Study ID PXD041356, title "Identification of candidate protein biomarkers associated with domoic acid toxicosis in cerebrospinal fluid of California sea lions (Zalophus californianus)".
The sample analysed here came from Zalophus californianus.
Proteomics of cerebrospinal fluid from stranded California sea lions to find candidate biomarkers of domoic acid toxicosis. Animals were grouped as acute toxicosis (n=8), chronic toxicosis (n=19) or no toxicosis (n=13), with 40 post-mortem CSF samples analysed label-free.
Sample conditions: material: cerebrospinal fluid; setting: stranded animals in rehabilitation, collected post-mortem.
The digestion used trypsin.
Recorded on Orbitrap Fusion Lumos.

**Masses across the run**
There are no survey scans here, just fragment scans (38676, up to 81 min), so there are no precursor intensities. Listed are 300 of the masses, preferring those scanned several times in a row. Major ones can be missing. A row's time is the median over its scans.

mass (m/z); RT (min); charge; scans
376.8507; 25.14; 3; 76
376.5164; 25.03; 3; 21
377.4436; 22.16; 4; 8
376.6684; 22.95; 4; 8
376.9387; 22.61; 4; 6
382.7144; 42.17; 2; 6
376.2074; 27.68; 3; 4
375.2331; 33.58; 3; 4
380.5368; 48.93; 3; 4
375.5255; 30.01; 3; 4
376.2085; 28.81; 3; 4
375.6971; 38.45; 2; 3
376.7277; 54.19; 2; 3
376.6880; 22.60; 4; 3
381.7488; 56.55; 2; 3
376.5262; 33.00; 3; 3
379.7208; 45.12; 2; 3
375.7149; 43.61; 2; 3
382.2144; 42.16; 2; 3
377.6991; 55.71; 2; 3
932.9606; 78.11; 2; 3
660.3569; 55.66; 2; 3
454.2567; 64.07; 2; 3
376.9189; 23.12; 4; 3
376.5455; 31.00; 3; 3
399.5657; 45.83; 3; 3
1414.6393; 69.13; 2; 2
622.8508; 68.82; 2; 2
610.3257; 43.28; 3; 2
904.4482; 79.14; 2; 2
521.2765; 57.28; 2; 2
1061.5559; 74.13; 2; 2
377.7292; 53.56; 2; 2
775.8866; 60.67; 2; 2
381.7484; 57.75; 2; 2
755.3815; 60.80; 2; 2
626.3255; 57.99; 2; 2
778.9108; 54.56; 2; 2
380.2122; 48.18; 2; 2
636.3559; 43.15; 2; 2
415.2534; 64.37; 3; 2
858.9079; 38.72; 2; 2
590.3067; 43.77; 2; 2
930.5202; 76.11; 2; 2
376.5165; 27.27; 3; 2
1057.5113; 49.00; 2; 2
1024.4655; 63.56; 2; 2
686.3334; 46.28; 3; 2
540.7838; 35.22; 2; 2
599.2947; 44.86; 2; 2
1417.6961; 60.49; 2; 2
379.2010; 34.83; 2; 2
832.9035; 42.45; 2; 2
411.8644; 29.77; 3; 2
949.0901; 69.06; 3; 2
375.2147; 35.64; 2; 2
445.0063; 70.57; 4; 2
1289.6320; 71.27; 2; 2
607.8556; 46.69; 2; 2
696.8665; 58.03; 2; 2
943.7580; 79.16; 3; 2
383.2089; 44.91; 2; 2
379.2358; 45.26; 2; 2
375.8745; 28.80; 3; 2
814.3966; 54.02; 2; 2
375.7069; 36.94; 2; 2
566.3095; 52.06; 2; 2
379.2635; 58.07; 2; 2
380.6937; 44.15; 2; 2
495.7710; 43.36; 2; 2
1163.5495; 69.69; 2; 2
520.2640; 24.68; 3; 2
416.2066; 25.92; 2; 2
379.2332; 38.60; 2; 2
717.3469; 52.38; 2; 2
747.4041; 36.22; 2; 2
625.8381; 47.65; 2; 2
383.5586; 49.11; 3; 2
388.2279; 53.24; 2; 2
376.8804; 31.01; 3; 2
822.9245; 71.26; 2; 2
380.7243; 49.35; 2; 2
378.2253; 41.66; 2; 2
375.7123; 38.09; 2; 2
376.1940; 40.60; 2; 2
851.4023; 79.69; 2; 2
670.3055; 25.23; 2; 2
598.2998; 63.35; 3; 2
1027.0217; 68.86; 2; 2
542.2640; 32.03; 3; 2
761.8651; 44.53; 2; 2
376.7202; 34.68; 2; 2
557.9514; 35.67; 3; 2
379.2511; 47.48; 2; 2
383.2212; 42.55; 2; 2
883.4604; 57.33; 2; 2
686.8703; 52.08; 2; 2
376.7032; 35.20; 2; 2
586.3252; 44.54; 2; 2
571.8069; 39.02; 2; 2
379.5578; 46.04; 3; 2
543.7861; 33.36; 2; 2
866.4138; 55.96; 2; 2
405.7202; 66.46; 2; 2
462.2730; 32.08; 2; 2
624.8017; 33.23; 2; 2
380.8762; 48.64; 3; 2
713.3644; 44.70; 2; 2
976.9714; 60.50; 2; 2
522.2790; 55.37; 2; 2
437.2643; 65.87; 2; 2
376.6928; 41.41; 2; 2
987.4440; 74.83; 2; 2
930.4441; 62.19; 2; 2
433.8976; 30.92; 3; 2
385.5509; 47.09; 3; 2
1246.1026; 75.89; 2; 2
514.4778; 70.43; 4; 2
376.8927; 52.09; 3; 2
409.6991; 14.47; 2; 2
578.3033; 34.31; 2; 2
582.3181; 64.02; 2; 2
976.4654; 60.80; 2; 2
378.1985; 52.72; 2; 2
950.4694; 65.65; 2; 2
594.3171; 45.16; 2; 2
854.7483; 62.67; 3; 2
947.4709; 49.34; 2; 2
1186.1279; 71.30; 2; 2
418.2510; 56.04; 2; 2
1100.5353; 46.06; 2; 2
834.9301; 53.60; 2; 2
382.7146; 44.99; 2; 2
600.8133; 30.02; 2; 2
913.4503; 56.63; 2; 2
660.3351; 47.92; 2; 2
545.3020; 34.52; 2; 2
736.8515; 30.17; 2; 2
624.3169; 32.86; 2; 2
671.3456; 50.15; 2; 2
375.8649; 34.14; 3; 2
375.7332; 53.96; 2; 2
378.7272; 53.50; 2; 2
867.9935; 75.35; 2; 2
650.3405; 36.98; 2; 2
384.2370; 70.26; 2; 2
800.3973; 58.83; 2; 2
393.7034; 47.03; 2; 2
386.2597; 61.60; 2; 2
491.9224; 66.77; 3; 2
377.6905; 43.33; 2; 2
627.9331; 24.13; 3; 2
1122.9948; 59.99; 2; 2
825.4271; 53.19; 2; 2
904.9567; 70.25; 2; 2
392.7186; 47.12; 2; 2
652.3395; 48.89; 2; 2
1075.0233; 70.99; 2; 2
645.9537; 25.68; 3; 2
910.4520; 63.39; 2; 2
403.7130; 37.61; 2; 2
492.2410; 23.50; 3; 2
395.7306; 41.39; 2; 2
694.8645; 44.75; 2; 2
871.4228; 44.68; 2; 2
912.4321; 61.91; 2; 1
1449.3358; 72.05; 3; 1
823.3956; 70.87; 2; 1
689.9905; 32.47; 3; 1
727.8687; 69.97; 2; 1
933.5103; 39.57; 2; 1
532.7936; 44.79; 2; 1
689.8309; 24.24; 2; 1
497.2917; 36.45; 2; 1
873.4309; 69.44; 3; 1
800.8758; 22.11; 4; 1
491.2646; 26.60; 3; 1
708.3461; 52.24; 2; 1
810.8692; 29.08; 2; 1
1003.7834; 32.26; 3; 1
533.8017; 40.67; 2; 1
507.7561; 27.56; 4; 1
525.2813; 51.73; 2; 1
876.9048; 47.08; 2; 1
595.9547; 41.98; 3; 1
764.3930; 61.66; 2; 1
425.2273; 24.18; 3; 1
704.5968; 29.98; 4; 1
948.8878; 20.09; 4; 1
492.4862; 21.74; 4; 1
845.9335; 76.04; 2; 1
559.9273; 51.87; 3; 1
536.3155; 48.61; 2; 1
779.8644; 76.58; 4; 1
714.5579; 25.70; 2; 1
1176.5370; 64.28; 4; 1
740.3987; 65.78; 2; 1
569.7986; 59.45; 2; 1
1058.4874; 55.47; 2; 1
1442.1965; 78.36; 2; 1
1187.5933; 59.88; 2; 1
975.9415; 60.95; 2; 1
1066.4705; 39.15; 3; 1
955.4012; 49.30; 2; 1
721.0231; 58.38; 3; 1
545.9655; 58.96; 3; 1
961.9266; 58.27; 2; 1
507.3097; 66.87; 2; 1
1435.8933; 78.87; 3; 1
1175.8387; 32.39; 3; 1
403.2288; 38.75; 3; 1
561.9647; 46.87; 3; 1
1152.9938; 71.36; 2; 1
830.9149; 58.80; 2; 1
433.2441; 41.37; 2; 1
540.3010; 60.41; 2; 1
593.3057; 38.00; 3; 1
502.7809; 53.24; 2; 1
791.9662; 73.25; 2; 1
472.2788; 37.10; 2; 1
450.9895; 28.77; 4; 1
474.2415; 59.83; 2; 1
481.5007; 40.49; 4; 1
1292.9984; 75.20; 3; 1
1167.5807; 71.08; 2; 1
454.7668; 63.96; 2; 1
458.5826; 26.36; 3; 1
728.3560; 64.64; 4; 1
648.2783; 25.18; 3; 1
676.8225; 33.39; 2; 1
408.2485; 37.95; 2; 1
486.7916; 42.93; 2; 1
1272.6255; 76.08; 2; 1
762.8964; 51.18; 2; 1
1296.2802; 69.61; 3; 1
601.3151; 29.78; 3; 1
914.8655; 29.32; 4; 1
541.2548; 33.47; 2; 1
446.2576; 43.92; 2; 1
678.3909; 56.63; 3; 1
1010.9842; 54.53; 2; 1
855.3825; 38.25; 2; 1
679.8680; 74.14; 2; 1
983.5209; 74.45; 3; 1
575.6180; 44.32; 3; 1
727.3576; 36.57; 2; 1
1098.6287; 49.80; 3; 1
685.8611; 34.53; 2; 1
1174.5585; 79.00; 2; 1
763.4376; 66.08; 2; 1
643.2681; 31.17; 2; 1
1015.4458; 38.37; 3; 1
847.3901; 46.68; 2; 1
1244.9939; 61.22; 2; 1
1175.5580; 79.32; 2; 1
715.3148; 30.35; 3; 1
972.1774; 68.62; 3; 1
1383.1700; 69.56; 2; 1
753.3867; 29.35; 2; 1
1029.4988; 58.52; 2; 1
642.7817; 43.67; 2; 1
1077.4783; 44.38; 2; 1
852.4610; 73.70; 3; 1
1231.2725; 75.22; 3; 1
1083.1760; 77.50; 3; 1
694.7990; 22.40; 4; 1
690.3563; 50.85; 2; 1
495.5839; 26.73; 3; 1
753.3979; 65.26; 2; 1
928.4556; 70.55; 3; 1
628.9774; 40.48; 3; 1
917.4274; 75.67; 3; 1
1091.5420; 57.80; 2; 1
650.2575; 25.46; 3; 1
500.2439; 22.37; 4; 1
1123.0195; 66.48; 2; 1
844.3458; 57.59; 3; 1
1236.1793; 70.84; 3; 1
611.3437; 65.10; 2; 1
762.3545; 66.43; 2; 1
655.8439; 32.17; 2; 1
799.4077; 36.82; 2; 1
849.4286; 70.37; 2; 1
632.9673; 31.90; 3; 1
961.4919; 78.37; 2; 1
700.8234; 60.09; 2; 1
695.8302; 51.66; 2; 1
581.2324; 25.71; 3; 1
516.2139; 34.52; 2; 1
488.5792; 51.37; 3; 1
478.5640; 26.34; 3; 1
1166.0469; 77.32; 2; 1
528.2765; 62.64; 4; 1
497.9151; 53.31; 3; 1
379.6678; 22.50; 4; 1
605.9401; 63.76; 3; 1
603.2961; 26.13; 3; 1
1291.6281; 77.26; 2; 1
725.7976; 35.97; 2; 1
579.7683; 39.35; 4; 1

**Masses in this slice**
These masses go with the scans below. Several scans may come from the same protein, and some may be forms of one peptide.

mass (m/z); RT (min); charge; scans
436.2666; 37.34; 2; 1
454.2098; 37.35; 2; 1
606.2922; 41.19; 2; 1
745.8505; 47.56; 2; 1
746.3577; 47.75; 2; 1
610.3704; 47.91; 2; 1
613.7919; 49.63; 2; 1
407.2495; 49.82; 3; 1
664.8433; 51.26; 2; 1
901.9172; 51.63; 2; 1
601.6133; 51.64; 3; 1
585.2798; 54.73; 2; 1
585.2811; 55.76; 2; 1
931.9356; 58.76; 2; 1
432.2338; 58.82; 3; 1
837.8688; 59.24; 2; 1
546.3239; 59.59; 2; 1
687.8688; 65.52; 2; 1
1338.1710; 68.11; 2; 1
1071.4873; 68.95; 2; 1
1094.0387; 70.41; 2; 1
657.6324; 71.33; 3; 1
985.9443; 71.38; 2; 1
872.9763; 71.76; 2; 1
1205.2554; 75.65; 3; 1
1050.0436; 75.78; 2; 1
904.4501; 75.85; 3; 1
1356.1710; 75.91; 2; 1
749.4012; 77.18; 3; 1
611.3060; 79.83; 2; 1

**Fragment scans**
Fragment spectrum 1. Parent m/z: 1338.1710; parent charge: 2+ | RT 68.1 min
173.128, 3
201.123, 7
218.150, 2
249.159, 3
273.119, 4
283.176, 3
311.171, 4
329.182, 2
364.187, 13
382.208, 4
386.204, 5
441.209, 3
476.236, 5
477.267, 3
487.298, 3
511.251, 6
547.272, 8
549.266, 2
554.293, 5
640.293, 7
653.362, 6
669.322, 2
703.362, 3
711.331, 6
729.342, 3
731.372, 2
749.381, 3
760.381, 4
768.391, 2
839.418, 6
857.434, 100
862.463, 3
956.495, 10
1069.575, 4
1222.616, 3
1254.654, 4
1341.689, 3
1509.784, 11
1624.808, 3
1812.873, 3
Candidates, best first:
* TVYISGQLGMDPASGQLVPGGVAEEAK with an M+1 precursor (confidence 90%)
From: 2-iminobutanoate/2-iminopropanoate deaminase (RIDA, A0A6J2EXX1)
Peak identities: 173.128 -> a2; 201.123 -> b2; 218.150 -> y2; 273.119 -> SGQ internal; 311.171 -> VPGG internal; 329.182 -> y3-H2O; 364.187 -> b3; 382.208 -> PGGVA internal; 386.204 -> ISGQ internal; 441.209 -> PASGQ internal; 476.236 -> y4; 477.267 -> b4; 511.251 -> PGGVAE internal; 547.272 -> y5; 554.293 -> PASGQL internal; 703.362 -> y7; 731.372 -> b7-H2O; 749.381 -> b7; 760.381 -> y8; 839.418 -> y9-H2O; 857.434 -> y9; 862.463 -> b8; 956.495 -> y10; 1069.575 -> y11; 1254.654 -> y13; 1341.689 -> y14; 1509.784 -> y16; 1624.808 -> y17; 1812.873 -> y19

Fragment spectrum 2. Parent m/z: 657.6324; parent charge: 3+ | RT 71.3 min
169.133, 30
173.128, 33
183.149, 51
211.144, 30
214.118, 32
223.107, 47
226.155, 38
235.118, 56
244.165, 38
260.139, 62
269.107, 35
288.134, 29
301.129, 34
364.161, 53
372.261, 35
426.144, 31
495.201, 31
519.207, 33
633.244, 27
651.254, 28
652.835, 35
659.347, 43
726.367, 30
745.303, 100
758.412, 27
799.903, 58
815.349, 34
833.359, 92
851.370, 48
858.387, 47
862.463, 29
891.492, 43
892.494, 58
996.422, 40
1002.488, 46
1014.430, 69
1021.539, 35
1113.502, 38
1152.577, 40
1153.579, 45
Candidates, best first:
* HPWDDISYVLPEHMTM (confidence 90%)
From: ATP-citrate synthase (ACLY, A0A6J2FPJ3)
Peak identities: 235.118 -> b2; 364.161 -> PEH internal; 495.201 -> PEHM internal; 519.207 -> y4; 633.244 -> b5-H2O; 651.254 -> b5; 745.303 -> y6; 833.359 -> b7-H2O; 851.370 -> b7; 858.387 -> y7; 996.422 -> b8-H2O; 1014.430 -> b8; 1113.502 -> b9

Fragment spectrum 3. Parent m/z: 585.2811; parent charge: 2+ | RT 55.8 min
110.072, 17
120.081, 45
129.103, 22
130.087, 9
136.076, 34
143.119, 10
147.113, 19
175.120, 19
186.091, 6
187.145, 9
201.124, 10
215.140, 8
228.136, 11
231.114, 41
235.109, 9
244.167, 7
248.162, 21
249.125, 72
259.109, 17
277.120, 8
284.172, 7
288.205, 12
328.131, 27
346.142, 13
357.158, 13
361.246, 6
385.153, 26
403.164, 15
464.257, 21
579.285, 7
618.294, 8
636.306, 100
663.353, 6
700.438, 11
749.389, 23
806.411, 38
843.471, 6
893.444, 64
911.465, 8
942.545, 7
Candidates, best first:
* EFSGLGDCLTK (confidence 99%)
From: a variant or close relative of ADP/ATP translocase (SLC25A5, A0A6J2E8G8)
Peak identities: 120.081 -> imm(F); 129.103 -> y1-H2O; 130.087 -> y1-NH3; 147.113 -> y1; 187.145 -> LT-CO internal; 215.140 -> LT internal; 228.136 -> GLG internal; 235.109 -> FS internal; 248.162 -> y2; 249.125 -> a2; 259.109 -> b2-H2O; 277.120 -> b2; 346.142 -> b3-H2O; 361.246 -> y3; 403.164 -> b4-H2O; 464.257 -> y4; 579.285 -> y5; 618.294 -> y6-H2O; 636.306 -> y6; 749.389 -> y7; 806.411 -> y8; 893.444 -> y9

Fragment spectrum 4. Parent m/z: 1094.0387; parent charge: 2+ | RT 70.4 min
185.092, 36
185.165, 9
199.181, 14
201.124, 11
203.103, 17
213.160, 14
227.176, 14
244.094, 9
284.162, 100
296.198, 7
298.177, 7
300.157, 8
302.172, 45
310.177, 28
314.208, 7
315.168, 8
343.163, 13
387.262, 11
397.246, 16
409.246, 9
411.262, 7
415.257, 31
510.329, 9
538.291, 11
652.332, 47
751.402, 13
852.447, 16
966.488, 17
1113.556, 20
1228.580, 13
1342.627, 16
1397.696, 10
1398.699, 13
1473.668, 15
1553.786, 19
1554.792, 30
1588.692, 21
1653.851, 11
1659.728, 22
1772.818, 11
Candidates, best first:
* TTVLLADMNDFNTVNEVYK (confidence 99%)
From: 2-iminobutanoate/2-iminopropanoate deaminase (RIDA, A0A6J2EXX1)
Peak identities: 185.092 -> b2-H2O; 185.165 -> VL-CO internal; 199.181 -> LL-CO internal; 201.124 -> TV internal; 203.103 -> b2; 213.160 -> VL internal; 227.176 -> LL internal; 244.094 -> NE internal; 284.162 -> b3-H2O; 296.198 -> TVL-H2O internal; 300.157 -> LAD internal; 302.172 -> b3; 310.177 -> y2; 314.208 -> TVL internal; 315.168 -> NTV internal; 343.163 -> VNE internal; 387.262 -> a4; 397.246 -> b4-H2O; 409.246 -> y3; 415.257 -> b4; 510.329 -> b5-H2O; 538.291 -> y4; 652.332 -> y5; 751.402 -> y6; 852.447 -> y7; 966.488 -> y8; 1113.556 -> y9; 1228.580 -> y10; 1342.627 -> y11; 1473.668 -> y12; 1588.692 -> y13; 1659.728 -> y14; 1772.818 -> y15

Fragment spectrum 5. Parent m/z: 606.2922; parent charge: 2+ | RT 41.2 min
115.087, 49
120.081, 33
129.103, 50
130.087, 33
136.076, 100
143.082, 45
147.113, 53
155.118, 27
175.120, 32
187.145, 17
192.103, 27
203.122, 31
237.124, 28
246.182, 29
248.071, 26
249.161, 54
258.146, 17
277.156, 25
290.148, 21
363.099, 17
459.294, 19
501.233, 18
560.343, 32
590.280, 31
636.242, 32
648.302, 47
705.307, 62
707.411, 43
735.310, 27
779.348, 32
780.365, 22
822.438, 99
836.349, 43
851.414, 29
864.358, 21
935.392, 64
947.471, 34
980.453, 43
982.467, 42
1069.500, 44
Candidates, best first:
* AASC(+57.02)DFTNVVK (confidence 99%)
From: 2-iminobutanoate/2-iminopropanoate deaminase (RIDA, A0A6J2EXX1)
Peak identities: 115.087 -> a2; 120.081 -> imm(F); 129.103 -> y1-H2O; 130.087 -> y1-NH3; 143.082 -> b2; 147.113 -> y1; 246.182 -> y2; 363.099 -> SC(+57.02)D internal; 459.294 -> y4; 560.343 -> y5; 707.411 -> y6; 822.438 -> y7; 982.467 -> y8; 1069.500 -> y9
Another precursor seems to contribute: KQEDFMTTMDANEEK, 3+, precursor 606.27. Ions: 501.233 -> b4; 590.280 -> y5; 648.302 -> b5; 705.307 -> y6; 836.349 -> y7

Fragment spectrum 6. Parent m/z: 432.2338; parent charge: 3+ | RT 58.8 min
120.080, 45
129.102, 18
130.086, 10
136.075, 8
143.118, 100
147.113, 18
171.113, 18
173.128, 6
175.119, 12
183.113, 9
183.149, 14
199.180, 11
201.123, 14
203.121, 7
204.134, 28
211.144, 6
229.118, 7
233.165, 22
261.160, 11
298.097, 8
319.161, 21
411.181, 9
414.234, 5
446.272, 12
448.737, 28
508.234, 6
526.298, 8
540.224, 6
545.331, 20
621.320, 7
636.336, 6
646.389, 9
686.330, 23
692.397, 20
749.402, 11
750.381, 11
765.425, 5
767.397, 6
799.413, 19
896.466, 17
Candidates, best first:
* GLLDPLC(+57.02)HLEK (confidence 99%)
From: Ribonuclease inhibitor (RNH1, A0A6J2BSH4)
Peak identities: 129.102 -> y1-H2O; 130.086 -> y1-NH3; 143.118 -> a2; 147.113 -> y1; 171.113 -> b2; 411.181 -> LC(+57.02)H internal; 448.737 -> y7(2+); 508.234 -> PLC(+57.02)H internal; 526.298 -> y4; 540.224 -> C(+57.02)HLE internal; 621.320 -> PLC(+57.02)HL internal; 686.330 -> y5; 799.413 -> y6; 896.466 -> y7

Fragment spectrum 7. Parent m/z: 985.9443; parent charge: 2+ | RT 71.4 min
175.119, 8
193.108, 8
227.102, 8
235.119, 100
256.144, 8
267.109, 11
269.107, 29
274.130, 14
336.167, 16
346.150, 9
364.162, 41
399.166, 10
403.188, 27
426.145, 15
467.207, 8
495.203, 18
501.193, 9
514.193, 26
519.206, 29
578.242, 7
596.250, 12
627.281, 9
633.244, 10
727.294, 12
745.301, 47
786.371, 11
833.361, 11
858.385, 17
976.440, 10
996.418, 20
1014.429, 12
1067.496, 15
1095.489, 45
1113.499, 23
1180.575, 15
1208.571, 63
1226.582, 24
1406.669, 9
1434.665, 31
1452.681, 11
Same neutral mass as scan 2, at another charge and at about the same time. The peaks in common include that scan's b2, b8, b9, y4, y6 and y7.
Candidates, best first:
* HPWDDISYVLPEHMTM (confidence 90%)
From: ATP-citrate synthase (ACLY, A0A6J2FPJ3)
Peak identities: 227.102 -> PE internal; 235.119 -> b2; 267.109 -> EH internal; 269.107 -> HM internal; 346.150 -> PEH-H2O internal; 364.162 -> PEH internal; 399.166 -> PWD internal; 403.188 -> b3-H2O; 495.203 -> PEHM internal; 501.193 -> y4-H2O; 514.193 -> PWDD internal; 519.206 -> y4; 596.250 -> PEHMT internal; 627.281 -> PWDDI internal; 633.244 -> b5-H2O; 727.294 -> y6-H2O; 745.301 -> y6; 786.371 -> b13-H2O(2+); 833.361 -> b7-H2O; 858.385 -> y7; 996.418 -> b8-H2O; 1014.429 -> b8; 1095.489 -> b9-H2O; 1113.499 -> b9; 1208.571 -> b10-H2O; 1226.582 -> b10; 1434.665 -> b12-H2O; 1452.681 -> b12

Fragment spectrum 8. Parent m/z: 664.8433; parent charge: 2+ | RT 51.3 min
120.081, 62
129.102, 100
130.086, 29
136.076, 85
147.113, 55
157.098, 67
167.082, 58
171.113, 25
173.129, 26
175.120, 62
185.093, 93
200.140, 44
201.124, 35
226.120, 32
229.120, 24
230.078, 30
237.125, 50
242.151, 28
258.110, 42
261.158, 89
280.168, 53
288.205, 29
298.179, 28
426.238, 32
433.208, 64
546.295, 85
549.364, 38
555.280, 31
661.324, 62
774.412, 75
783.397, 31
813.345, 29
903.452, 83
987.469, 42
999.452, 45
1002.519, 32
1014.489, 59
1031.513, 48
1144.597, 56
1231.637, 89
Candidates, best first:
* PSLQELDLGDNK (confidence 99%)
From: Ribonuclease inhibitor (RNH1, A0A6J2BSH4)
Peak identities: 129.102 -> y1-H2O; 130.086 -> y1-NH3; 147.113 -> y1; 157.098 -> a2; 167.082 -> b2-H2O; 171.113 -> LG internal; 173.129 -> SL-CO internal; 185.093 -> b2; 201.124 -> SL internal; 229.120 -> LD internal; 230.078 -> DN internal; 242.151 -> LQ internal; 258.110 -> QE internal; 261.158 -> y2; 280.168 -> b3-H2O; 298.179 -> b3; 426.238 -> b4; 433.208 -> y4; 546.295 -> y5; 555.280 -> b5; 661.324 -> y6; 774.412 -> y7; 783.397 -> b7; 903.452 -> y8; 1014.489 -> y9-NH3; 1031.513 -> y9; 1144.597 -> y10; 1231.637 -> y11

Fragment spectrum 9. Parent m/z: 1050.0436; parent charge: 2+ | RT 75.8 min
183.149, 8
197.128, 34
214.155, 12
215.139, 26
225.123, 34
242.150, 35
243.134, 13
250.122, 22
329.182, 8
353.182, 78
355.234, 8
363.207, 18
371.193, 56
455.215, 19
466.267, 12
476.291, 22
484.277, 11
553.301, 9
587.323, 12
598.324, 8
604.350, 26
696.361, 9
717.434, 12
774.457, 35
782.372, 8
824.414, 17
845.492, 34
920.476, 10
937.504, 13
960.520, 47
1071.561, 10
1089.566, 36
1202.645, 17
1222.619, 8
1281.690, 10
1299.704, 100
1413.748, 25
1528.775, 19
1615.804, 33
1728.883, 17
Candidates, best first:
* ELQLSDNPLEDAGLQLLCK (confidence 99%)
From: Ribonuclease inhibitor (RNH1, A0A6J2BSH4)
Peak identities: 214.155 -> LQ-CO internal; 215.139 -> a2; 225.123 -> b2-H2O; 242.150 -> LQ internal; 243.134 -> b2; 250.122 -> y2; 329.182 -> QLS internal; 353.182 -> b3-H2O; 355.234 -> LQL internal; 363.207 -> y3; 371.193 -> b3; 455.215 -> PLED internal; 466.267 -> b4-H2O; 476.291 -> y4; 484.277 -> b4; 553.301 -> b5-H2O; 587.323 -> y5-NH3; 604.350 -> y5; 717.434 -> y6; 774.457 -> y7; 782.372 -> b7-H2O; 845.492 -> y8; 960.520 -> y9; 1071.561 -> y10-H2O; 1089.566 -> y10; 1202.645 -> y11; 1281.690 -> y12-H2O; 1299.704 -> y12; 1413.748 -> y13; 1528.775 -> y14; 1615.804 -> y15; 1728.883 -> y16

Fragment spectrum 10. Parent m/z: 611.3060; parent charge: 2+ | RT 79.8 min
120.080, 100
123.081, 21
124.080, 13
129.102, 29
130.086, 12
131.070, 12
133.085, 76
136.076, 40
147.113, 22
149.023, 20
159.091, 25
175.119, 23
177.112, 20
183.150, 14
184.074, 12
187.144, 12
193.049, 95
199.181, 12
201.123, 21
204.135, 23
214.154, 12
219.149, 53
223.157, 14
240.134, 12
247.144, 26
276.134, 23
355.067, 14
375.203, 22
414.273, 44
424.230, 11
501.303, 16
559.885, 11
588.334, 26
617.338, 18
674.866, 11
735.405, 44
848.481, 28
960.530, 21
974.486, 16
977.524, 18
Candidates, best first: no confident match

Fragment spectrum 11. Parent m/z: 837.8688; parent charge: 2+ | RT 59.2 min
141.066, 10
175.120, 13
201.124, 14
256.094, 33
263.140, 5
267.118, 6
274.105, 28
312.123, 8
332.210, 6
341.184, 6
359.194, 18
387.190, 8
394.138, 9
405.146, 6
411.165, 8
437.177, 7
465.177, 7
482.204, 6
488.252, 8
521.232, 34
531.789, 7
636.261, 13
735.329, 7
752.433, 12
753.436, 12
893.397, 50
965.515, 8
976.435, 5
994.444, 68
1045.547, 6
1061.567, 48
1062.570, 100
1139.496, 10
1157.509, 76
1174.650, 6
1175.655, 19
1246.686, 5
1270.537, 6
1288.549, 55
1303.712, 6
Candidates, best first:
* GTDIMYTGTVDC(+57.02)WR (confidence 99%)
From: ADP/ATP translocase (SLC25A5, A0A6J2E8G8)
Peak identities: 141.066 -> b2-H2O; 175.120 -> y1; 201.124 -> TV internal; 256.094 -> b3-H2O; 274.105 -> b3; 359.194 -> a4; 387.190 -> b4; 521.232 -> y3; 636.261 -> y4; 735.329 -> y5; 893.397 -> y7; 976.435 -> y8-H2O; 994.444 -> y8; 1139.496 -> y9-H2O; 1157.509 -> y9; 1270.537 -> y10-H2O; 1288.549 -> y10

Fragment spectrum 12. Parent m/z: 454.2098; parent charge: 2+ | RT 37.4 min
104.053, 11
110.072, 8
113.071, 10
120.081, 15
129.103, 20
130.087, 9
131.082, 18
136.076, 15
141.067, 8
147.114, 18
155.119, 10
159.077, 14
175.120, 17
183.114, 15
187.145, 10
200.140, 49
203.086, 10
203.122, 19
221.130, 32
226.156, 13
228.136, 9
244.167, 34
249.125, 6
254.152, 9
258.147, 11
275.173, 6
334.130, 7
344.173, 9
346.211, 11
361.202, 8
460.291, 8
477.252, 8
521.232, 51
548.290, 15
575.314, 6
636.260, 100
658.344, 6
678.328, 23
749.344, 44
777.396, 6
Candidates, best first:
* GTIDC(+57.02)WR (confidence 99%)
From: a variant or close relative of ADP/ATP translocase (SLC25A5, A0A6J2E8G8)
Peak identities: 131.082 -> a2; 141.067 -> b2-H2O; 159.077 -> b2; 175.120 -> y1; 244.167 -> a3; 254.152 -> b3-H2O; 344.173 -> y2-NH3; 361.202 -> y2; 521.232 -> y3; 636.260 -> y4; 749.344 -> y5

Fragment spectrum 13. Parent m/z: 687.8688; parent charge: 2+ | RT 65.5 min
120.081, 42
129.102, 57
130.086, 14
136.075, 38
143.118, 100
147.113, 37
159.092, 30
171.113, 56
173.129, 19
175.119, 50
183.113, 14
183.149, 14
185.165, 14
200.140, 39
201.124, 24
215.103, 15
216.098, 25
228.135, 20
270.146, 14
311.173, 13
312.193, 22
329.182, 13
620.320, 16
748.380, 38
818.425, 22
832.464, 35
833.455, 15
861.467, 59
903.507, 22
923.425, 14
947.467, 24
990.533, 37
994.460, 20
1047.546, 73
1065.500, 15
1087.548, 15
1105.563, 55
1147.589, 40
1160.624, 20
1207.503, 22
Candidates, best first:
* GLVDSACQLEVLK (confidence 99%)
From: Ribonuclease inhibitor (RNH1, A0A6J2BSH4)
Peak identities: 129.102 -> y1-H2O; 130.086 -> y1-NH3; 143.118 -> a2; 147.113 -> y1; 171.113 -> b2; 832.464 -> y7; 903.507 -> y8; 990.533 -> y9; 1087.548 -> y10-H2O; 1105.563 -> y10

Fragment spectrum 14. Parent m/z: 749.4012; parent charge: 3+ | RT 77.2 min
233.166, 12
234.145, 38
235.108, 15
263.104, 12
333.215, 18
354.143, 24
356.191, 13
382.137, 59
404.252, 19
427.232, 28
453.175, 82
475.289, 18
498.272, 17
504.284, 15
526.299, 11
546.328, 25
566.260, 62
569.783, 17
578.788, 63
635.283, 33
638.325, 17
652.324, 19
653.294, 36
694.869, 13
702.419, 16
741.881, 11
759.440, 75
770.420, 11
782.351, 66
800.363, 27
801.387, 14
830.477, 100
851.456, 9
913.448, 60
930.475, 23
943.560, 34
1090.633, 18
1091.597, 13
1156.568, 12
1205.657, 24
Candidates, best first:
* (+42.01)-SDHALSFLKDFLAGGVAAAVSK (confidence 99%)
From: a variant or close relative of ADP/ATP translocase (SLC25A5, A0A6J2E8G8)
Peak identities: 234.145 -> y2; 235.108 -> SF internal; 263.104 -> DF internal; 333.215 -> y3; 354.143 -> a3; 382.137 -> b3; 404.252 -> y4; 453.175 -> b4; 475.289 -> y5; 504.284 -> FLKD internal; 546.328 -> y6; 566.260 -> b5; 569.783 -> b10-H2O(2+); 578.788 -> b10(2+); 635.283 -> b6-H2O; 652.324 -> b11(2+); 653.294 -> b6; 702.419 -> y8; 759.440 -> y9; 782.351 -> b7-H2O; 800.363 -> b7; 830.477 -> y10; 913.448 -> b8; 943.560 -> y11; 1090.633 -> y12; 1156.568 -> b10; 1205.657 -> y13

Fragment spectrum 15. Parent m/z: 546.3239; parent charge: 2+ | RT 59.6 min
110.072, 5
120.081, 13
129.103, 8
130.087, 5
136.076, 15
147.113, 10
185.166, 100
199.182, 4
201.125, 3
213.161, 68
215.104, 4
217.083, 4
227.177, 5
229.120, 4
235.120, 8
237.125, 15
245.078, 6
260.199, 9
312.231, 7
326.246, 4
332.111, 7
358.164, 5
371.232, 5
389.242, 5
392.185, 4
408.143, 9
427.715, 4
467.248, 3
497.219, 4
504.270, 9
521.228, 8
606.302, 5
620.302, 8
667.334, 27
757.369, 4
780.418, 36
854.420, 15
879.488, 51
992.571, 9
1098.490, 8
Candidates, best first:
* VLVLYDELK (confidence 50%)
* VLVLYDEIK (confidence 50%)
These differ only by I and L, which have the same mass.
From: ADP/ATP translocase (SLC25A5, A0A6J2E8G8)
Peak identities, taking the likeliest candidate: 129.103 -> y1-H2O; 130.087 -> y1-NH3; 136.076 -> imm(Y); 147.113 -> y1; 185.166 -> a2; 213.161 -> b2; 217.083 -> DE-CO internal; 245.078 -> DE internal; 260.199 -> y2; 312.231 -> b3; 326.246 -> LVL internal; 358.164 -> DEL internal; 371.232 -> y3-H2O; 389.242 -> y3; 392.185 -> LYD internal; 408.143 -> YDE internal; 504.270 -> y4; 521.228 -> LYDE internal; 667.334 -> y5; 780.418 -> y6; 879.488 -> y7; 992.571 -> y8

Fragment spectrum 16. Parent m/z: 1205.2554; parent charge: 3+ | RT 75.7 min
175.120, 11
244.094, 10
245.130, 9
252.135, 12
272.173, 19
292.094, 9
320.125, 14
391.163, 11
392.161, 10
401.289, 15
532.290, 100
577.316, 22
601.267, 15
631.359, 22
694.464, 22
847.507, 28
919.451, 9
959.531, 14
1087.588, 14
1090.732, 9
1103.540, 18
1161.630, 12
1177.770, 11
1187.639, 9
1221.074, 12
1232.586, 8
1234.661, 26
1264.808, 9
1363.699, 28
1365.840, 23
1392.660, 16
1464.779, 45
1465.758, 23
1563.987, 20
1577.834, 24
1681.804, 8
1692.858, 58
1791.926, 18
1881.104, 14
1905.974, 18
Candidates, best first: not identified

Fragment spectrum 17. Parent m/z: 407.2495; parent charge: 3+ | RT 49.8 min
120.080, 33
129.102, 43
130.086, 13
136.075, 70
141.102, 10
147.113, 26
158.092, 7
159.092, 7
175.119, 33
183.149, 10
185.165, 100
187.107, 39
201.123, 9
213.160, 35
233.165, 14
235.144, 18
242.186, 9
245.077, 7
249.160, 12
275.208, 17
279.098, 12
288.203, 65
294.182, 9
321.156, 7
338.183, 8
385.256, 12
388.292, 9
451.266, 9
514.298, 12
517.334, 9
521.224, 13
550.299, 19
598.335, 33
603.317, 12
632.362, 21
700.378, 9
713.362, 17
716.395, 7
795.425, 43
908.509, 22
Candidates, best first:
* VLVLYDELKK (confidence 50%)
* VLVLYDEIKK (confidence 50%)
These differ only by I and L, which have the same mass.
From: ADP/ATP translocase (SLC25A5, A0A6J2E8G8)
Peak identities, taking the likeliest candidate: 129.102 -> y1-H2O; 130.086 -> y1-NH3; 136.075 -> imm(Y); 147.113 -> y1; 185.165 -> a2; 213.160 -> b2; 242.186 -> LK internal; 245.077 -> DE internal; 275.208 -> y2; 279.098 -> YD internal; 388.292 -> y3; 517.334 -> y4; 521.224 -> LYDE internal; 632.362 -> y5; 795.425 -> y6; 908.509 -> y7

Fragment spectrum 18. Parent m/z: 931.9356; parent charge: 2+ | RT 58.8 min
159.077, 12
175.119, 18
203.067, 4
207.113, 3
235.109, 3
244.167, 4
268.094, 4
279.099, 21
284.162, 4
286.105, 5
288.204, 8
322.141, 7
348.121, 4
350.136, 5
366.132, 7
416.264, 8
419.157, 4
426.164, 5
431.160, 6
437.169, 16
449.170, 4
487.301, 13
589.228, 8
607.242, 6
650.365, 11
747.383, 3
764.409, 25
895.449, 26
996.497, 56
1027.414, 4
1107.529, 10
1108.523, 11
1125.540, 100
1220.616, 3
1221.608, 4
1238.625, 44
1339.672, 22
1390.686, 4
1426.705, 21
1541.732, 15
Candidates, best first:
* SAYDSTIETMNYAQIR (confidence 99%)
From: ATP-citrate synthase (ACLY, A0A6J2FPJ3)
Peak identities: 159.077 -> b2; 175.119 -> y1; 203.067 -> DS internal; 207.113 -> AY-CO internal; 235.109 -> AY internal; 279.099 -> YD internal; 288.204 -> y2; 322.141 -> b3; 348.121 -> YDS-H2O internal; 350.136 -> AYD internal; 366.132 -> YDS internal; 416.264 -> y3; 419.157 -> b4-H2O; 437.169 -> b4; 487.301 -> y4; 607.242 -> b6-H2O; 650.365 -> y5; 747.383 -> y6-NH3; 764.409 -> y6; 895.449 -> y7; 996.497 -> y8; 1107.529 -> y9-H2O; 1108.523 -> y9-NH3; 1125.540 -> y9; 1220.616 -> y10-H2O; 1221.608 -> y10-NH3; 1238.625 -> y10; 1339.672 -> y11; 1426.705 -> y12; 1541.732 -> y13

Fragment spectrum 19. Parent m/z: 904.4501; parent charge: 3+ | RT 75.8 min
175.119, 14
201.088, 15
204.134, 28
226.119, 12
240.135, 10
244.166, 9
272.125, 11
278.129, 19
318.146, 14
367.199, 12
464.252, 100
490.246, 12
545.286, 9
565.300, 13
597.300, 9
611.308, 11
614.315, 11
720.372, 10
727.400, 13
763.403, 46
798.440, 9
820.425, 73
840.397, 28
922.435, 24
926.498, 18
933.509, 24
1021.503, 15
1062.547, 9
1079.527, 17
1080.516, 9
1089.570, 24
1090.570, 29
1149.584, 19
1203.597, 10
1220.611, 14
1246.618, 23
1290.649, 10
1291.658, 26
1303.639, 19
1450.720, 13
Candidates, best first:
* VTNGELLAQYMAEAASELGPTTPYGK (confidence 99%)
From: Endophilin-B2 (SH3GLB2, A0A6J2EUU5)
Peak identities: 201.088 -> AE internal; 204.134 -> y2; 272.125 -> AEA internal; 318.146 -> PYG internal; 367.199 -> y3; 464.252 -> y4; 565.300 -> y5; 614.315 -> b6; 727.400 -> b7; 763.403 -> y7; 798.440 -> b8; 820.425 -> y8; 926.498 -> b9; 933.509 -> y9; 1062.547 -> y10; 1089.570 -> b10; 1090.570 -> b10 13C; 1149.584 -> y11; 1203.597 -> y12-NH3; 1220.611 -> b11

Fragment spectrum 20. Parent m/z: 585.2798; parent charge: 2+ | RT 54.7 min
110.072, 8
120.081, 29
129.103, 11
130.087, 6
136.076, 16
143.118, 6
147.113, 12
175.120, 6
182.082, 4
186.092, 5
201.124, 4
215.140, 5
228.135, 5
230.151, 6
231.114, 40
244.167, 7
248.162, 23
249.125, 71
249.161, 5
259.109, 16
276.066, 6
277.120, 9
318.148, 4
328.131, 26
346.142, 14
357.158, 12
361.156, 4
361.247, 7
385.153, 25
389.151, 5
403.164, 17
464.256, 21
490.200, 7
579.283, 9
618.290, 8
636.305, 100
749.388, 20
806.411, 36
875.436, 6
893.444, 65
The same precursor as scan 3. Recurring here: scan 3's y2, y3, y4, y5, y6, y7, y8 and y9.
Candidates, best first:
* EFSGLGDCLTK (confidence 99%)
From: a variant or close relative of ADP/ATP translocase (SLC25A5, A0A6J2E8G8)
Peak identities: 120.081 -> imm(F); 129.103 -> y1-H2O; 130.087 -> y1-NH3; 147.113 -> y1; 215.140 -> LT internal; 228.135 -> GLG internal; 230.151 -> y2-H2O; 248.162 -> y2; 249.125 -> a2; 259.109 -> b2-H2O; 276.066 -> GDC internal; 277.120 -> b2; 318.148 -> CLT internal; 346.142 -> b3-H2O; 361.247 -> y3; 389.151 -> LGDC internal; 403.164 -> b4-H2O; 464.256 -> y4; 579.283 -> y5; 618.290 -> y6-H2O; 636.305 -> y6; 749.388 -> y7; 806.411 -> y8; 875.436 -> y9-H2O; 893.444 -> y9

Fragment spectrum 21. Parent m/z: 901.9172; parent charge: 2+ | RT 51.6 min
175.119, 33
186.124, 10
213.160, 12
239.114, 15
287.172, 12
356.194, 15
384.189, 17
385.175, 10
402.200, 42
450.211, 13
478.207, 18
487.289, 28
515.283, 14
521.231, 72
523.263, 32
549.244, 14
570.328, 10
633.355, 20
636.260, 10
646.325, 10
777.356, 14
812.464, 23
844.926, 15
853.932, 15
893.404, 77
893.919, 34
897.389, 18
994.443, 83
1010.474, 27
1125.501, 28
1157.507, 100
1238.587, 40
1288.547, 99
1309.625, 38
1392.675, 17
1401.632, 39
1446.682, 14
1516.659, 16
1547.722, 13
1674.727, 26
Compared with scan 11, the neutral mass is about 128.10 Da heavier. The peaks in common include scan 11's y1, y3, y4, y7, y8, y9 and y10. Moved by the same mass: scan 11's b3 to 402.200 (b4 here), b4 to 515.283 (b5 here).
Candidates, best first:
* KGTDIMYTGTVDC(+57.02)WR (confidence 99%)
From: ADP/ATP translocase (SLC25A5, A0A6J2E8G8)
Peak identities: 175.119 -> y1; 186.124 -> b2; 287.172 -> b3; 384.189 -> b4-H2O; 385.175 -> b4-NH3; 402.200 -> b4; 487.289 -> a5; 515.283 -> b5; 521.231 -> y3; 636.260 -> y4; 646.325 -> b6; 893.404 -> y7; 994.443 -> y8; 1157.507 -> y9; 1288.547 -> y10; 1401.632 -> y11; 1516.659 -> y12; 1674.727 -> y14

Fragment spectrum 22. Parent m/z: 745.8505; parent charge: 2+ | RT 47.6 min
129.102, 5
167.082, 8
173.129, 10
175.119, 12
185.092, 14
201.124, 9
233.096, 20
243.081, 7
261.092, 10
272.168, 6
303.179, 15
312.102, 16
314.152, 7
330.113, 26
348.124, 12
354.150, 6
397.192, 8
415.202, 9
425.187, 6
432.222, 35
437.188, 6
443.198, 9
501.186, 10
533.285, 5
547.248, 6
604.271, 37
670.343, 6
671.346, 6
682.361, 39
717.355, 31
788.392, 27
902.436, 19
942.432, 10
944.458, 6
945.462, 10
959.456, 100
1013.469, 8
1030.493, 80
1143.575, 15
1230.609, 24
Candidates, best first:
* EMSLAGNALGDEGAR (confidence 99%)
From: Ribonuclease inhibitor (RNH1, A0A6J2BSH4)
Peak identities: 173.129 -> SL-CO internal; 175.119 -> y1; 201.124 -> SL internal; 233.096 -> a2; 243.081 -> b2-H2O; 261.092 -> b2; 303.179 -> y3; 330.113 -> b3-H2O; 348.124 -> b3; 432.222 -> y4; 443.198 -> b4-H2O; 547.248 -> y5; 604.271 -> y6; 717.355 -> y7; 788.392 -> y8; 902.436 -> y9; 942.432 -> y10-NH3; 944.458 -> b10; 959.456 -> y10; 1013.469 -> y11-NH3; 1030.493 -> y11; 1143.575 -> y12; 1230.609 -> y13

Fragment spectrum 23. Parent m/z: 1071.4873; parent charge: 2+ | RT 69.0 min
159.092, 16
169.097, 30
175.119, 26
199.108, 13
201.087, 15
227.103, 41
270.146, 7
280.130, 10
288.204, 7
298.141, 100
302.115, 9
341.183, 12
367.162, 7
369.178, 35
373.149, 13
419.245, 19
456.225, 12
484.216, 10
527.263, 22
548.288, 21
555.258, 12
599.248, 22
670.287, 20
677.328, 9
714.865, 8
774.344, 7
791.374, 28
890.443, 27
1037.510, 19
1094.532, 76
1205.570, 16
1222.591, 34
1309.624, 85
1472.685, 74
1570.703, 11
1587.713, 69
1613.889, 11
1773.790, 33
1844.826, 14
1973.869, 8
Candidates, best first:
* APEAWDYSQGFVNEEMIR (confidence 99%)
From: NADH-cytochrome b5 reductase (LOC113922645, A0A6J2D8C9)
Peak identities: 159.092 -> imm(W); 169.097 -> b2; 175.119 -> y1; 199.108 -> PE-CO internal; 201.087 -> EA internal; 227.103 -> PE internal; 270.146 -> a3; 280.130 -> b3-H2O; 288.204 -> y2; 298.141 -> b3; 302.115 -> WD internal; 341.183 -> a4; 369.178 -> b4; 373.149 -> AWD internal; 419.245 -> y3; 527.263 -> a5; 548.288 -> y4; 555.258 -> b5; 599.248 -> PEAWD internal; 670.287 -> b6; 677.328 -> y5; 774.344 -> y6-NH3; 791.374 -> y6; 890.443 -> y7; 1037.510 -> y8; 1094.532 -> y9; 1205.570 -> y10-NH3; 1222.591 -> y10; 1309.624 -> y11; 1472.685 -> y12; 1587.713 -> y13; 1773.790 -> y14; 1844.826 -> y15; 1973.869 -> y16

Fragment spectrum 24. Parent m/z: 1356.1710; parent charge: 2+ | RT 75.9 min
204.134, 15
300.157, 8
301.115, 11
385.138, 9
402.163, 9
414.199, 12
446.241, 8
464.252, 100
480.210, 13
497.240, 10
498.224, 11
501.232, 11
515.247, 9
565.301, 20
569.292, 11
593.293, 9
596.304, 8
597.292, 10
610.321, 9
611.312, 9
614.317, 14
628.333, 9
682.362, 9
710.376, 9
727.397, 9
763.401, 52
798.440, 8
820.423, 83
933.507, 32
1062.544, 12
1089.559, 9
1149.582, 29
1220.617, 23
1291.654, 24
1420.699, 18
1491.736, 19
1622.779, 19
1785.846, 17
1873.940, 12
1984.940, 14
The same neutral mass as scan 19, in a different charge state and at about the same time. Recurring here: scan 19's y2, y4, y5, y7, y8, y9, y10 and y11.
Candidates, best first:
* VTNGELLAQYMAEAASELGPTTPYGK (confidence 99%)
From: Endophilin-B2 (SH3GLB2, A0A6J2EUU5)
Peak identities: 204.134 -> y2; 300.157 -> GEL internal; 301.115 -> NGE internal; 402.163 -> TNGE internal; 414.199 -> NGEL internal; 446.241 -> y4-H2O; 464.252 -> y4; 501.232 -> b5; 565.301 -> y5; 596.304 -> b6-H2O; 597.292 -> b6-NH3; 614.317 -> b6; 710.376 -> b7-NH3; 727.397 -> b7; 763.401 -> y7; 798.440 -> b8; 820.423 -> y8; 933.507 -> y9; 1062.544 -> y10; 1089.559 -> b10; 1149.582 -> y11; 1622.779 -> y16; 1785.846 -> y17; 1984.940 -> y19

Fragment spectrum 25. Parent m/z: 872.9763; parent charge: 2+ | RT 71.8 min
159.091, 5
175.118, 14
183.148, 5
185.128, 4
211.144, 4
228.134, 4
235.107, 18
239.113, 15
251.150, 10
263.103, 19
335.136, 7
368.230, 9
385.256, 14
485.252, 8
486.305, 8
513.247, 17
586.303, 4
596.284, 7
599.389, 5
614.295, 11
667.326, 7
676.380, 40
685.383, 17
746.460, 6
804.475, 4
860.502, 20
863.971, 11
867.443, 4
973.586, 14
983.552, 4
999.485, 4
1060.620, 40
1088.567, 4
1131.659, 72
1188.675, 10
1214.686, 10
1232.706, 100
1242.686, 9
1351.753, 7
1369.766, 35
Candidates, best first:
* DFIHTASINFLTPLR (confidence 99%)
From: Endophilin-B2 (SH3GLB2, A0A6J2EUU5)
Peak identities: 175.118 -> y1; 183.148 -> PL-CO internal; 211.144 -> PL internal; 228.134 -> IN internal; 235.107 -> a2; 239.113 -> HT internal; 251.150 -> IH internal; 263.103 -> b2; 368.230 -> y3-NH3; 385.256 -> y3; 485.252 -> a4; 486.305 -> y4; 513.247 -> b4; 586.303 -> a5; 596.284 -> b5-H2O; 599.389 -> y5; 614.295 -> b5; 667.326 -> b6-H2O; 676.380 -> y12-H2O(2+); 685.383 -> y12(2+); 746.460 -> y6; 860.502 -> y7; 863.971 -> precursor-H2O(2+); 867.443 -> b8-H2O; 973.586 -> y8; 999.485 -> b9; 1060.620 -> y9; 1131.659 -> y10; 1214.686 -> y11-H2O; 1232.706 -> y11; 1351.753 -> y12-H2O; 1369.766 -> y12

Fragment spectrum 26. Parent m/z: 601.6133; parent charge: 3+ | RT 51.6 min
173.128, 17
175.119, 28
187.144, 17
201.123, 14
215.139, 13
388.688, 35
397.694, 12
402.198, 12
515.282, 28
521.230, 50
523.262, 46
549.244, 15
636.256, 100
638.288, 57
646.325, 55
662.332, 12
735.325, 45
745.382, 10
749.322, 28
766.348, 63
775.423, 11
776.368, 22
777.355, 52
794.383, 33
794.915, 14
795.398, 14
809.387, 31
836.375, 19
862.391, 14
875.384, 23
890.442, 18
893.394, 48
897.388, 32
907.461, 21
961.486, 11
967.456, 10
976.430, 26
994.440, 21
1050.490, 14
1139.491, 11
Same neutral mass as scan 21, in a different charge state and at about the same time. Shared peaks include scan 21's b4, b5, b6, y1, y3, y4, y7 and y8.
Candidates, best first:
* KGTDIMYTGTVDC(+57.02)WR (confidence 99%)
From: ADP/ATP translocase (SLC25A5, A0A6J2E8G8)
Peak identities: 173.128 -> TV-CO internal; 175.119 -> y1; 201.123 -> TV internal; 402.198 -> b4; 515.282 -> b5; 521.230 -> y3; 636.256 -> y4; 646.325 -> b6; 735.325 -> y5; 809.387 -> b7; 836.375 -> y6; 875.384 -> y7-H2O; 893.394 -> y7; 967.456 -> b9; 976.430 -> y8-H2O; 994.440 -> y8; 1050.490 -> b10-H2O; 1139.491 -> y9-H2O
Another precursor seems to contribute: QQTHALDIMQDSFNR, 3+, precursor 601.95. Ions: 523.262 -> y4; 638.288 -> y5; 766.348 -> y6; 794.383 -> b7; 897.388 -> y7; 907.461 -> b8

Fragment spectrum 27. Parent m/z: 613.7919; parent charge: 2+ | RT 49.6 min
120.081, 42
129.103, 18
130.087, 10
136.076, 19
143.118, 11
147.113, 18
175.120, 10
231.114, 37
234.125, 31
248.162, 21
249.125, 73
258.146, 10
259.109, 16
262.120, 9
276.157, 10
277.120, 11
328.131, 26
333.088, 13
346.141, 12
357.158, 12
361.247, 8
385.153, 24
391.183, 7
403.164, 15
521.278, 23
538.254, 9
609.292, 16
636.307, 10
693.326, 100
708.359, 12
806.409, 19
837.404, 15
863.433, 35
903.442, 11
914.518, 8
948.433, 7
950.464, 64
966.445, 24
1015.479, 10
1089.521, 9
Against scan 3, this peptide measures about 57.02 Da heavier. Shared peaks include that scan's b2, y1, y2 and y3. Moved by the same mass: that scan's y4 to 521.278, y5 to 636.307, y6 to 693.326, y7 to 806.409, y8 to 863.433.
Candidates, best first:
* EFSGLGDC(+57.02)LTK (confidence 99%)
From: a variant or close relative of ADP/ATP translocase (SLC25A5, A0A6J2E8G8)
Peak identities: 120.081 -> imm(F); 129.103 -> y1-H2O; 130.087 -> y1-NH3; 147.113 -> y1; 248.162 -> y2; 249.125 -> a2; 258.146 -> SGL internal; 259.109 -> b2-H2O; 277.120 -> b2; 333.088 -> GDC(+57.02) internal; 346.141 -> b3-H2O; 361.247 -> y3; 403.164 -> b4-H2O; 521.278 -> y4; 636.307 -> y5; 693.326 -> y6; 806.409 -> y7; 863.433 -> y8; 950.464 -> y9
Another precursor seems to contribute: NFEEVAFDEK, 2+, precursor 614.29. Ions: 262.120 -> b2; 276.157 -> y2; 391.183 -> y3; 538.254 -> y4; 609.292 -> y5; 708.359 -> y6; 837.404 -> y7; 966.445 -> y8

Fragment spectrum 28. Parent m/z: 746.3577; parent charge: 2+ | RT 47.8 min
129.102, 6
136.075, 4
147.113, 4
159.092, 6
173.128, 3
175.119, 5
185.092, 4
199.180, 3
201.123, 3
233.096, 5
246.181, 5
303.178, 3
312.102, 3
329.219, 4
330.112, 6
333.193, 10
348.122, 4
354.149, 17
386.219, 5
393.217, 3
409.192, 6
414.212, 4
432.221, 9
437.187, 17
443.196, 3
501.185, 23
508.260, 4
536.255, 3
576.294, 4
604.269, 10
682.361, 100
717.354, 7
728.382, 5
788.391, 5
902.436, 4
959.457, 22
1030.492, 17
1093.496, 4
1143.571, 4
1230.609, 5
Candidates, best first:
* EMSLAGNALGDEGAR with an M+1 precursor (confidence 90%)
From: Ribonuclease inhibitor (RNH1, A0A6J2BSH4)
Peak identities: 175.119 -> y1; 233.096 -> a2; 303.178 -> y3; 330.112 -> b3-H2O; 348.122 -> b3; 414.212 -> y4-H2O; 432.221 -> y4; 443.196 -> b4-H2O; 604.269 -> y6; 717.354 -> y7; 788.391 -> y8; 902.436 -> y9; 959.457 -> y10; 1030.492 -> y11; 1143.571 -> y12; 1230.609 -> y13

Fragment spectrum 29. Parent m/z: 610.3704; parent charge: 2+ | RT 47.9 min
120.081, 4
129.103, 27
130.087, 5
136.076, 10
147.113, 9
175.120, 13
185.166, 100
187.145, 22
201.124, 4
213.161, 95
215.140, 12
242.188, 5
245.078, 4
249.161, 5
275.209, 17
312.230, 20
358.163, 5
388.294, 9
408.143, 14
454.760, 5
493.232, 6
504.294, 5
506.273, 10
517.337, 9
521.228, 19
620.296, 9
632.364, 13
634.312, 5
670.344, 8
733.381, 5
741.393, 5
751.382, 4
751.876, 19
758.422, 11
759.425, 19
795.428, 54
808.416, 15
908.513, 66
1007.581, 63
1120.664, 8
Candidates, best first:
* VLVLYDELKK (confidence 50%)
* VLVLYDEIKK (confidence 50%)
These differ only by I and L, which have the same mass.
From: ADP/ATP translocase (SLC25A5, A0A6J2E8G8)
Peak identities, taking the likeliest candidate: 129.103 -> y1-H2O; 130.087 -> y1-NH3; 136.076 -> imm(Y); 147.113 -> y1; 185.166 -> a2; 213.161 -> b2; 242.188 -> LK internal; 245.078 -> DE internal; 275.209 -> y2; 312.230 -> b3; 358.163 -> DEL internal; 388.294 -> y3; 408.143 -> YDE internal; 454.760 -> y7(2+); 504.294 -> y8(2+); 517.337 -> y4; 521.228 -> LYDE internal; 632.364 -> y5; 795.428 -> y6; 908.513 -> y7; 1007.581 -> y8; 1120.664 -> y9

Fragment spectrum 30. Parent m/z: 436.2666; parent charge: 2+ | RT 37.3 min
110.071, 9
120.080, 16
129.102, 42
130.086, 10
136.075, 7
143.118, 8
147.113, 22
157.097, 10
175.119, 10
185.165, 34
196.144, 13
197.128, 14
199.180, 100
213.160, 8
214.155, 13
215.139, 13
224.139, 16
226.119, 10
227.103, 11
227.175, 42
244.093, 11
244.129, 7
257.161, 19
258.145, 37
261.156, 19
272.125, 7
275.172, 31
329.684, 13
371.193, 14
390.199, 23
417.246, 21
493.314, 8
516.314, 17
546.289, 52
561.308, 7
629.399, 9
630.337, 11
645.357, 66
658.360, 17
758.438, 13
Candidates, best first:
* LLVGVDQK (confidence 99%)
From: ATP-citrate synthase (ACLY, A0A6J2FPJ3)
Peak identities: 129.102 -> y1-H2O; 130.086 -> y1-NH3; 147.113 -> y1; 157.097 -> VG internal; 185.165 -> LV-CO internal; 199.180 -> a2; 213.160 -> LV internal; 227.175 -> b2; 244.093 -> DQ internal; 257.161 -> y2-H2O; 258.145 -> y2-NH3; 272.125 -> GVD internal; 275.172 -> y2; 371.193 -> VGVD internal; 390.199 -> y3; 546.289 -> y5; 645.357 -> y6; 758.438 -> y7

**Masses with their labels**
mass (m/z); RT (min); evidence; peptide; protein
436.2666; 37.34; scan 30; LLVGVDQK; ACLY
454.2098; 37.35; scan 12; GTIDC(+57.02)WR; a variant or close relative of SLC25A5
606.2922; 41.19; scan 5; AASC(+57.02)DFTNVVK; RIDA
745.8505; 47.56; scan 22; EMSLAGNALGDEGAR; RNH1
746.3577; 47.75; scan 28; EMSLAGNALGDEGAR with an M+1 precursor; RNH1
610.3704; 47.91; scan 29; VLVLYDELKK (I or L uncertain); SLC25A5
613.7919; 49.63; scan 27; EFSGLGDC(+57.02)LTK; a variant or close relative of SLC25A5
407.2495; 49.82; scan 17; VLVLYDELKK (I or L uncertain); SLC25A5
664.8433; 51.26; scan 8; PSLQELDLGDNK; RNH1
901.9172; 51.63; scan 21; KGTDIMYTGTVDC(+57.02)WR; SLC25A5
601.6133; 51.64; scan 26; KGTDIMYTGTVDC(+57.02)WR; SLC25A5
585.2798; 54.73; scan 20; EFSGLGDCLTK; a variant or close relative of SLC25A5
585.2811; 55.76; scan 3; EFSGLGDCLTK; a variant or close relative of SLC25A5
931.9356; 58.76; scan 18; SAYDSTIETMNYAQIR; ACLY
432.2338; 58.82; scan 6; GLLDPLC(+57.02)HLEK; RNH1
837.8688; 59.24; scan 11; GTDIMYTGTVDC(+57.02)WR; SLC25A5
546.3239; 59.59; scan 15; VLVLYDELK (I or L uncertain); SLC25A5
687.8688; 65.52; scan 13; GLVDSACQLEVLK; RNH1
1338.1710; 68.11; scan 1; TVYISGQLGMDPASGQLVPGGVAEEAK with an M+1 precursor; RIDA
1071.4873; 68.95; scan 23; APEAWDYSQGFVNEEMIR; NADH-cytochrome b5 reductase (A0A6J2D8C9)
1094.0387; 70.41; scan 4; TTVLLADMNDFNTVNEVYK; RIDA
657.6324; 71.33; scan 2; HPWDDISYVLPEHMTM; ACLY
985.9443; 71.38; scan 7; HPWDDISYVLPEHMTM; ACLY
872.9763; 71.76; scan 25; DFIHTASINFLTPLR; SH3GLB2
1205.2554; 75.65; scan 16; unknown; -
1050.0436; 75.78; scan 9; ELQLSDNPLEDAGLQLLCK; RNH1
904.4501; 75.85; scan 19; VTNGELLAQYMAEAASELGPTTPYGK; SH3GLB2
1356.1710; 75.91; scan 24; VTNGELLAQYMAEAASELGPTTPYGK; SH3GLB2
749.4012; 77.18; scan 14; (+42.01)-SDHALSFLKDFLAGGVAAAVSK; a variant or close relative of SLC25A5
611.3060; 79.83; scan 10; unknown; -

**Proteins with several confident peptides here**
- Scans 1, 4 and 5: 3 peptides of 2-iminobutanoate/2-iminopropanoate deaminase (RIDA, A0A6J2EXX1). These scans cover residues 30-56 and 68-97 of its 137 residues.
- Scans 2, 7, 18 and 30: 3 peptides of ATP-citrate synthase (ACLY, A0A6J2FPJ3). These scans cover residues 152-159, 577-592 and 1086-1101 of its 1101 residues.
- Scans 3, 11, 12, 14, 15, 17, 20, 21, 26, 27 and 29: 7 peptides of ADP/ATP translocase (SLC25A5, A0A6J2E8G8) or of its close relatives.
- Scans 6, 8, 9, 13, 22 and 28: 5 peptides of Ribonuclease inhibitor (RNH1, A0A6J2BSH4). These scans cover residues 186-215, 262-274, 296-307 and 357-371 of its 530 residues.
- Scans 19, 24 and 25: 2 peptides of Endophilin-B2 (SH3GLB2, A0A6J2EUU5). These scans cover residues 88-113 and 131-145 of its 379 residues.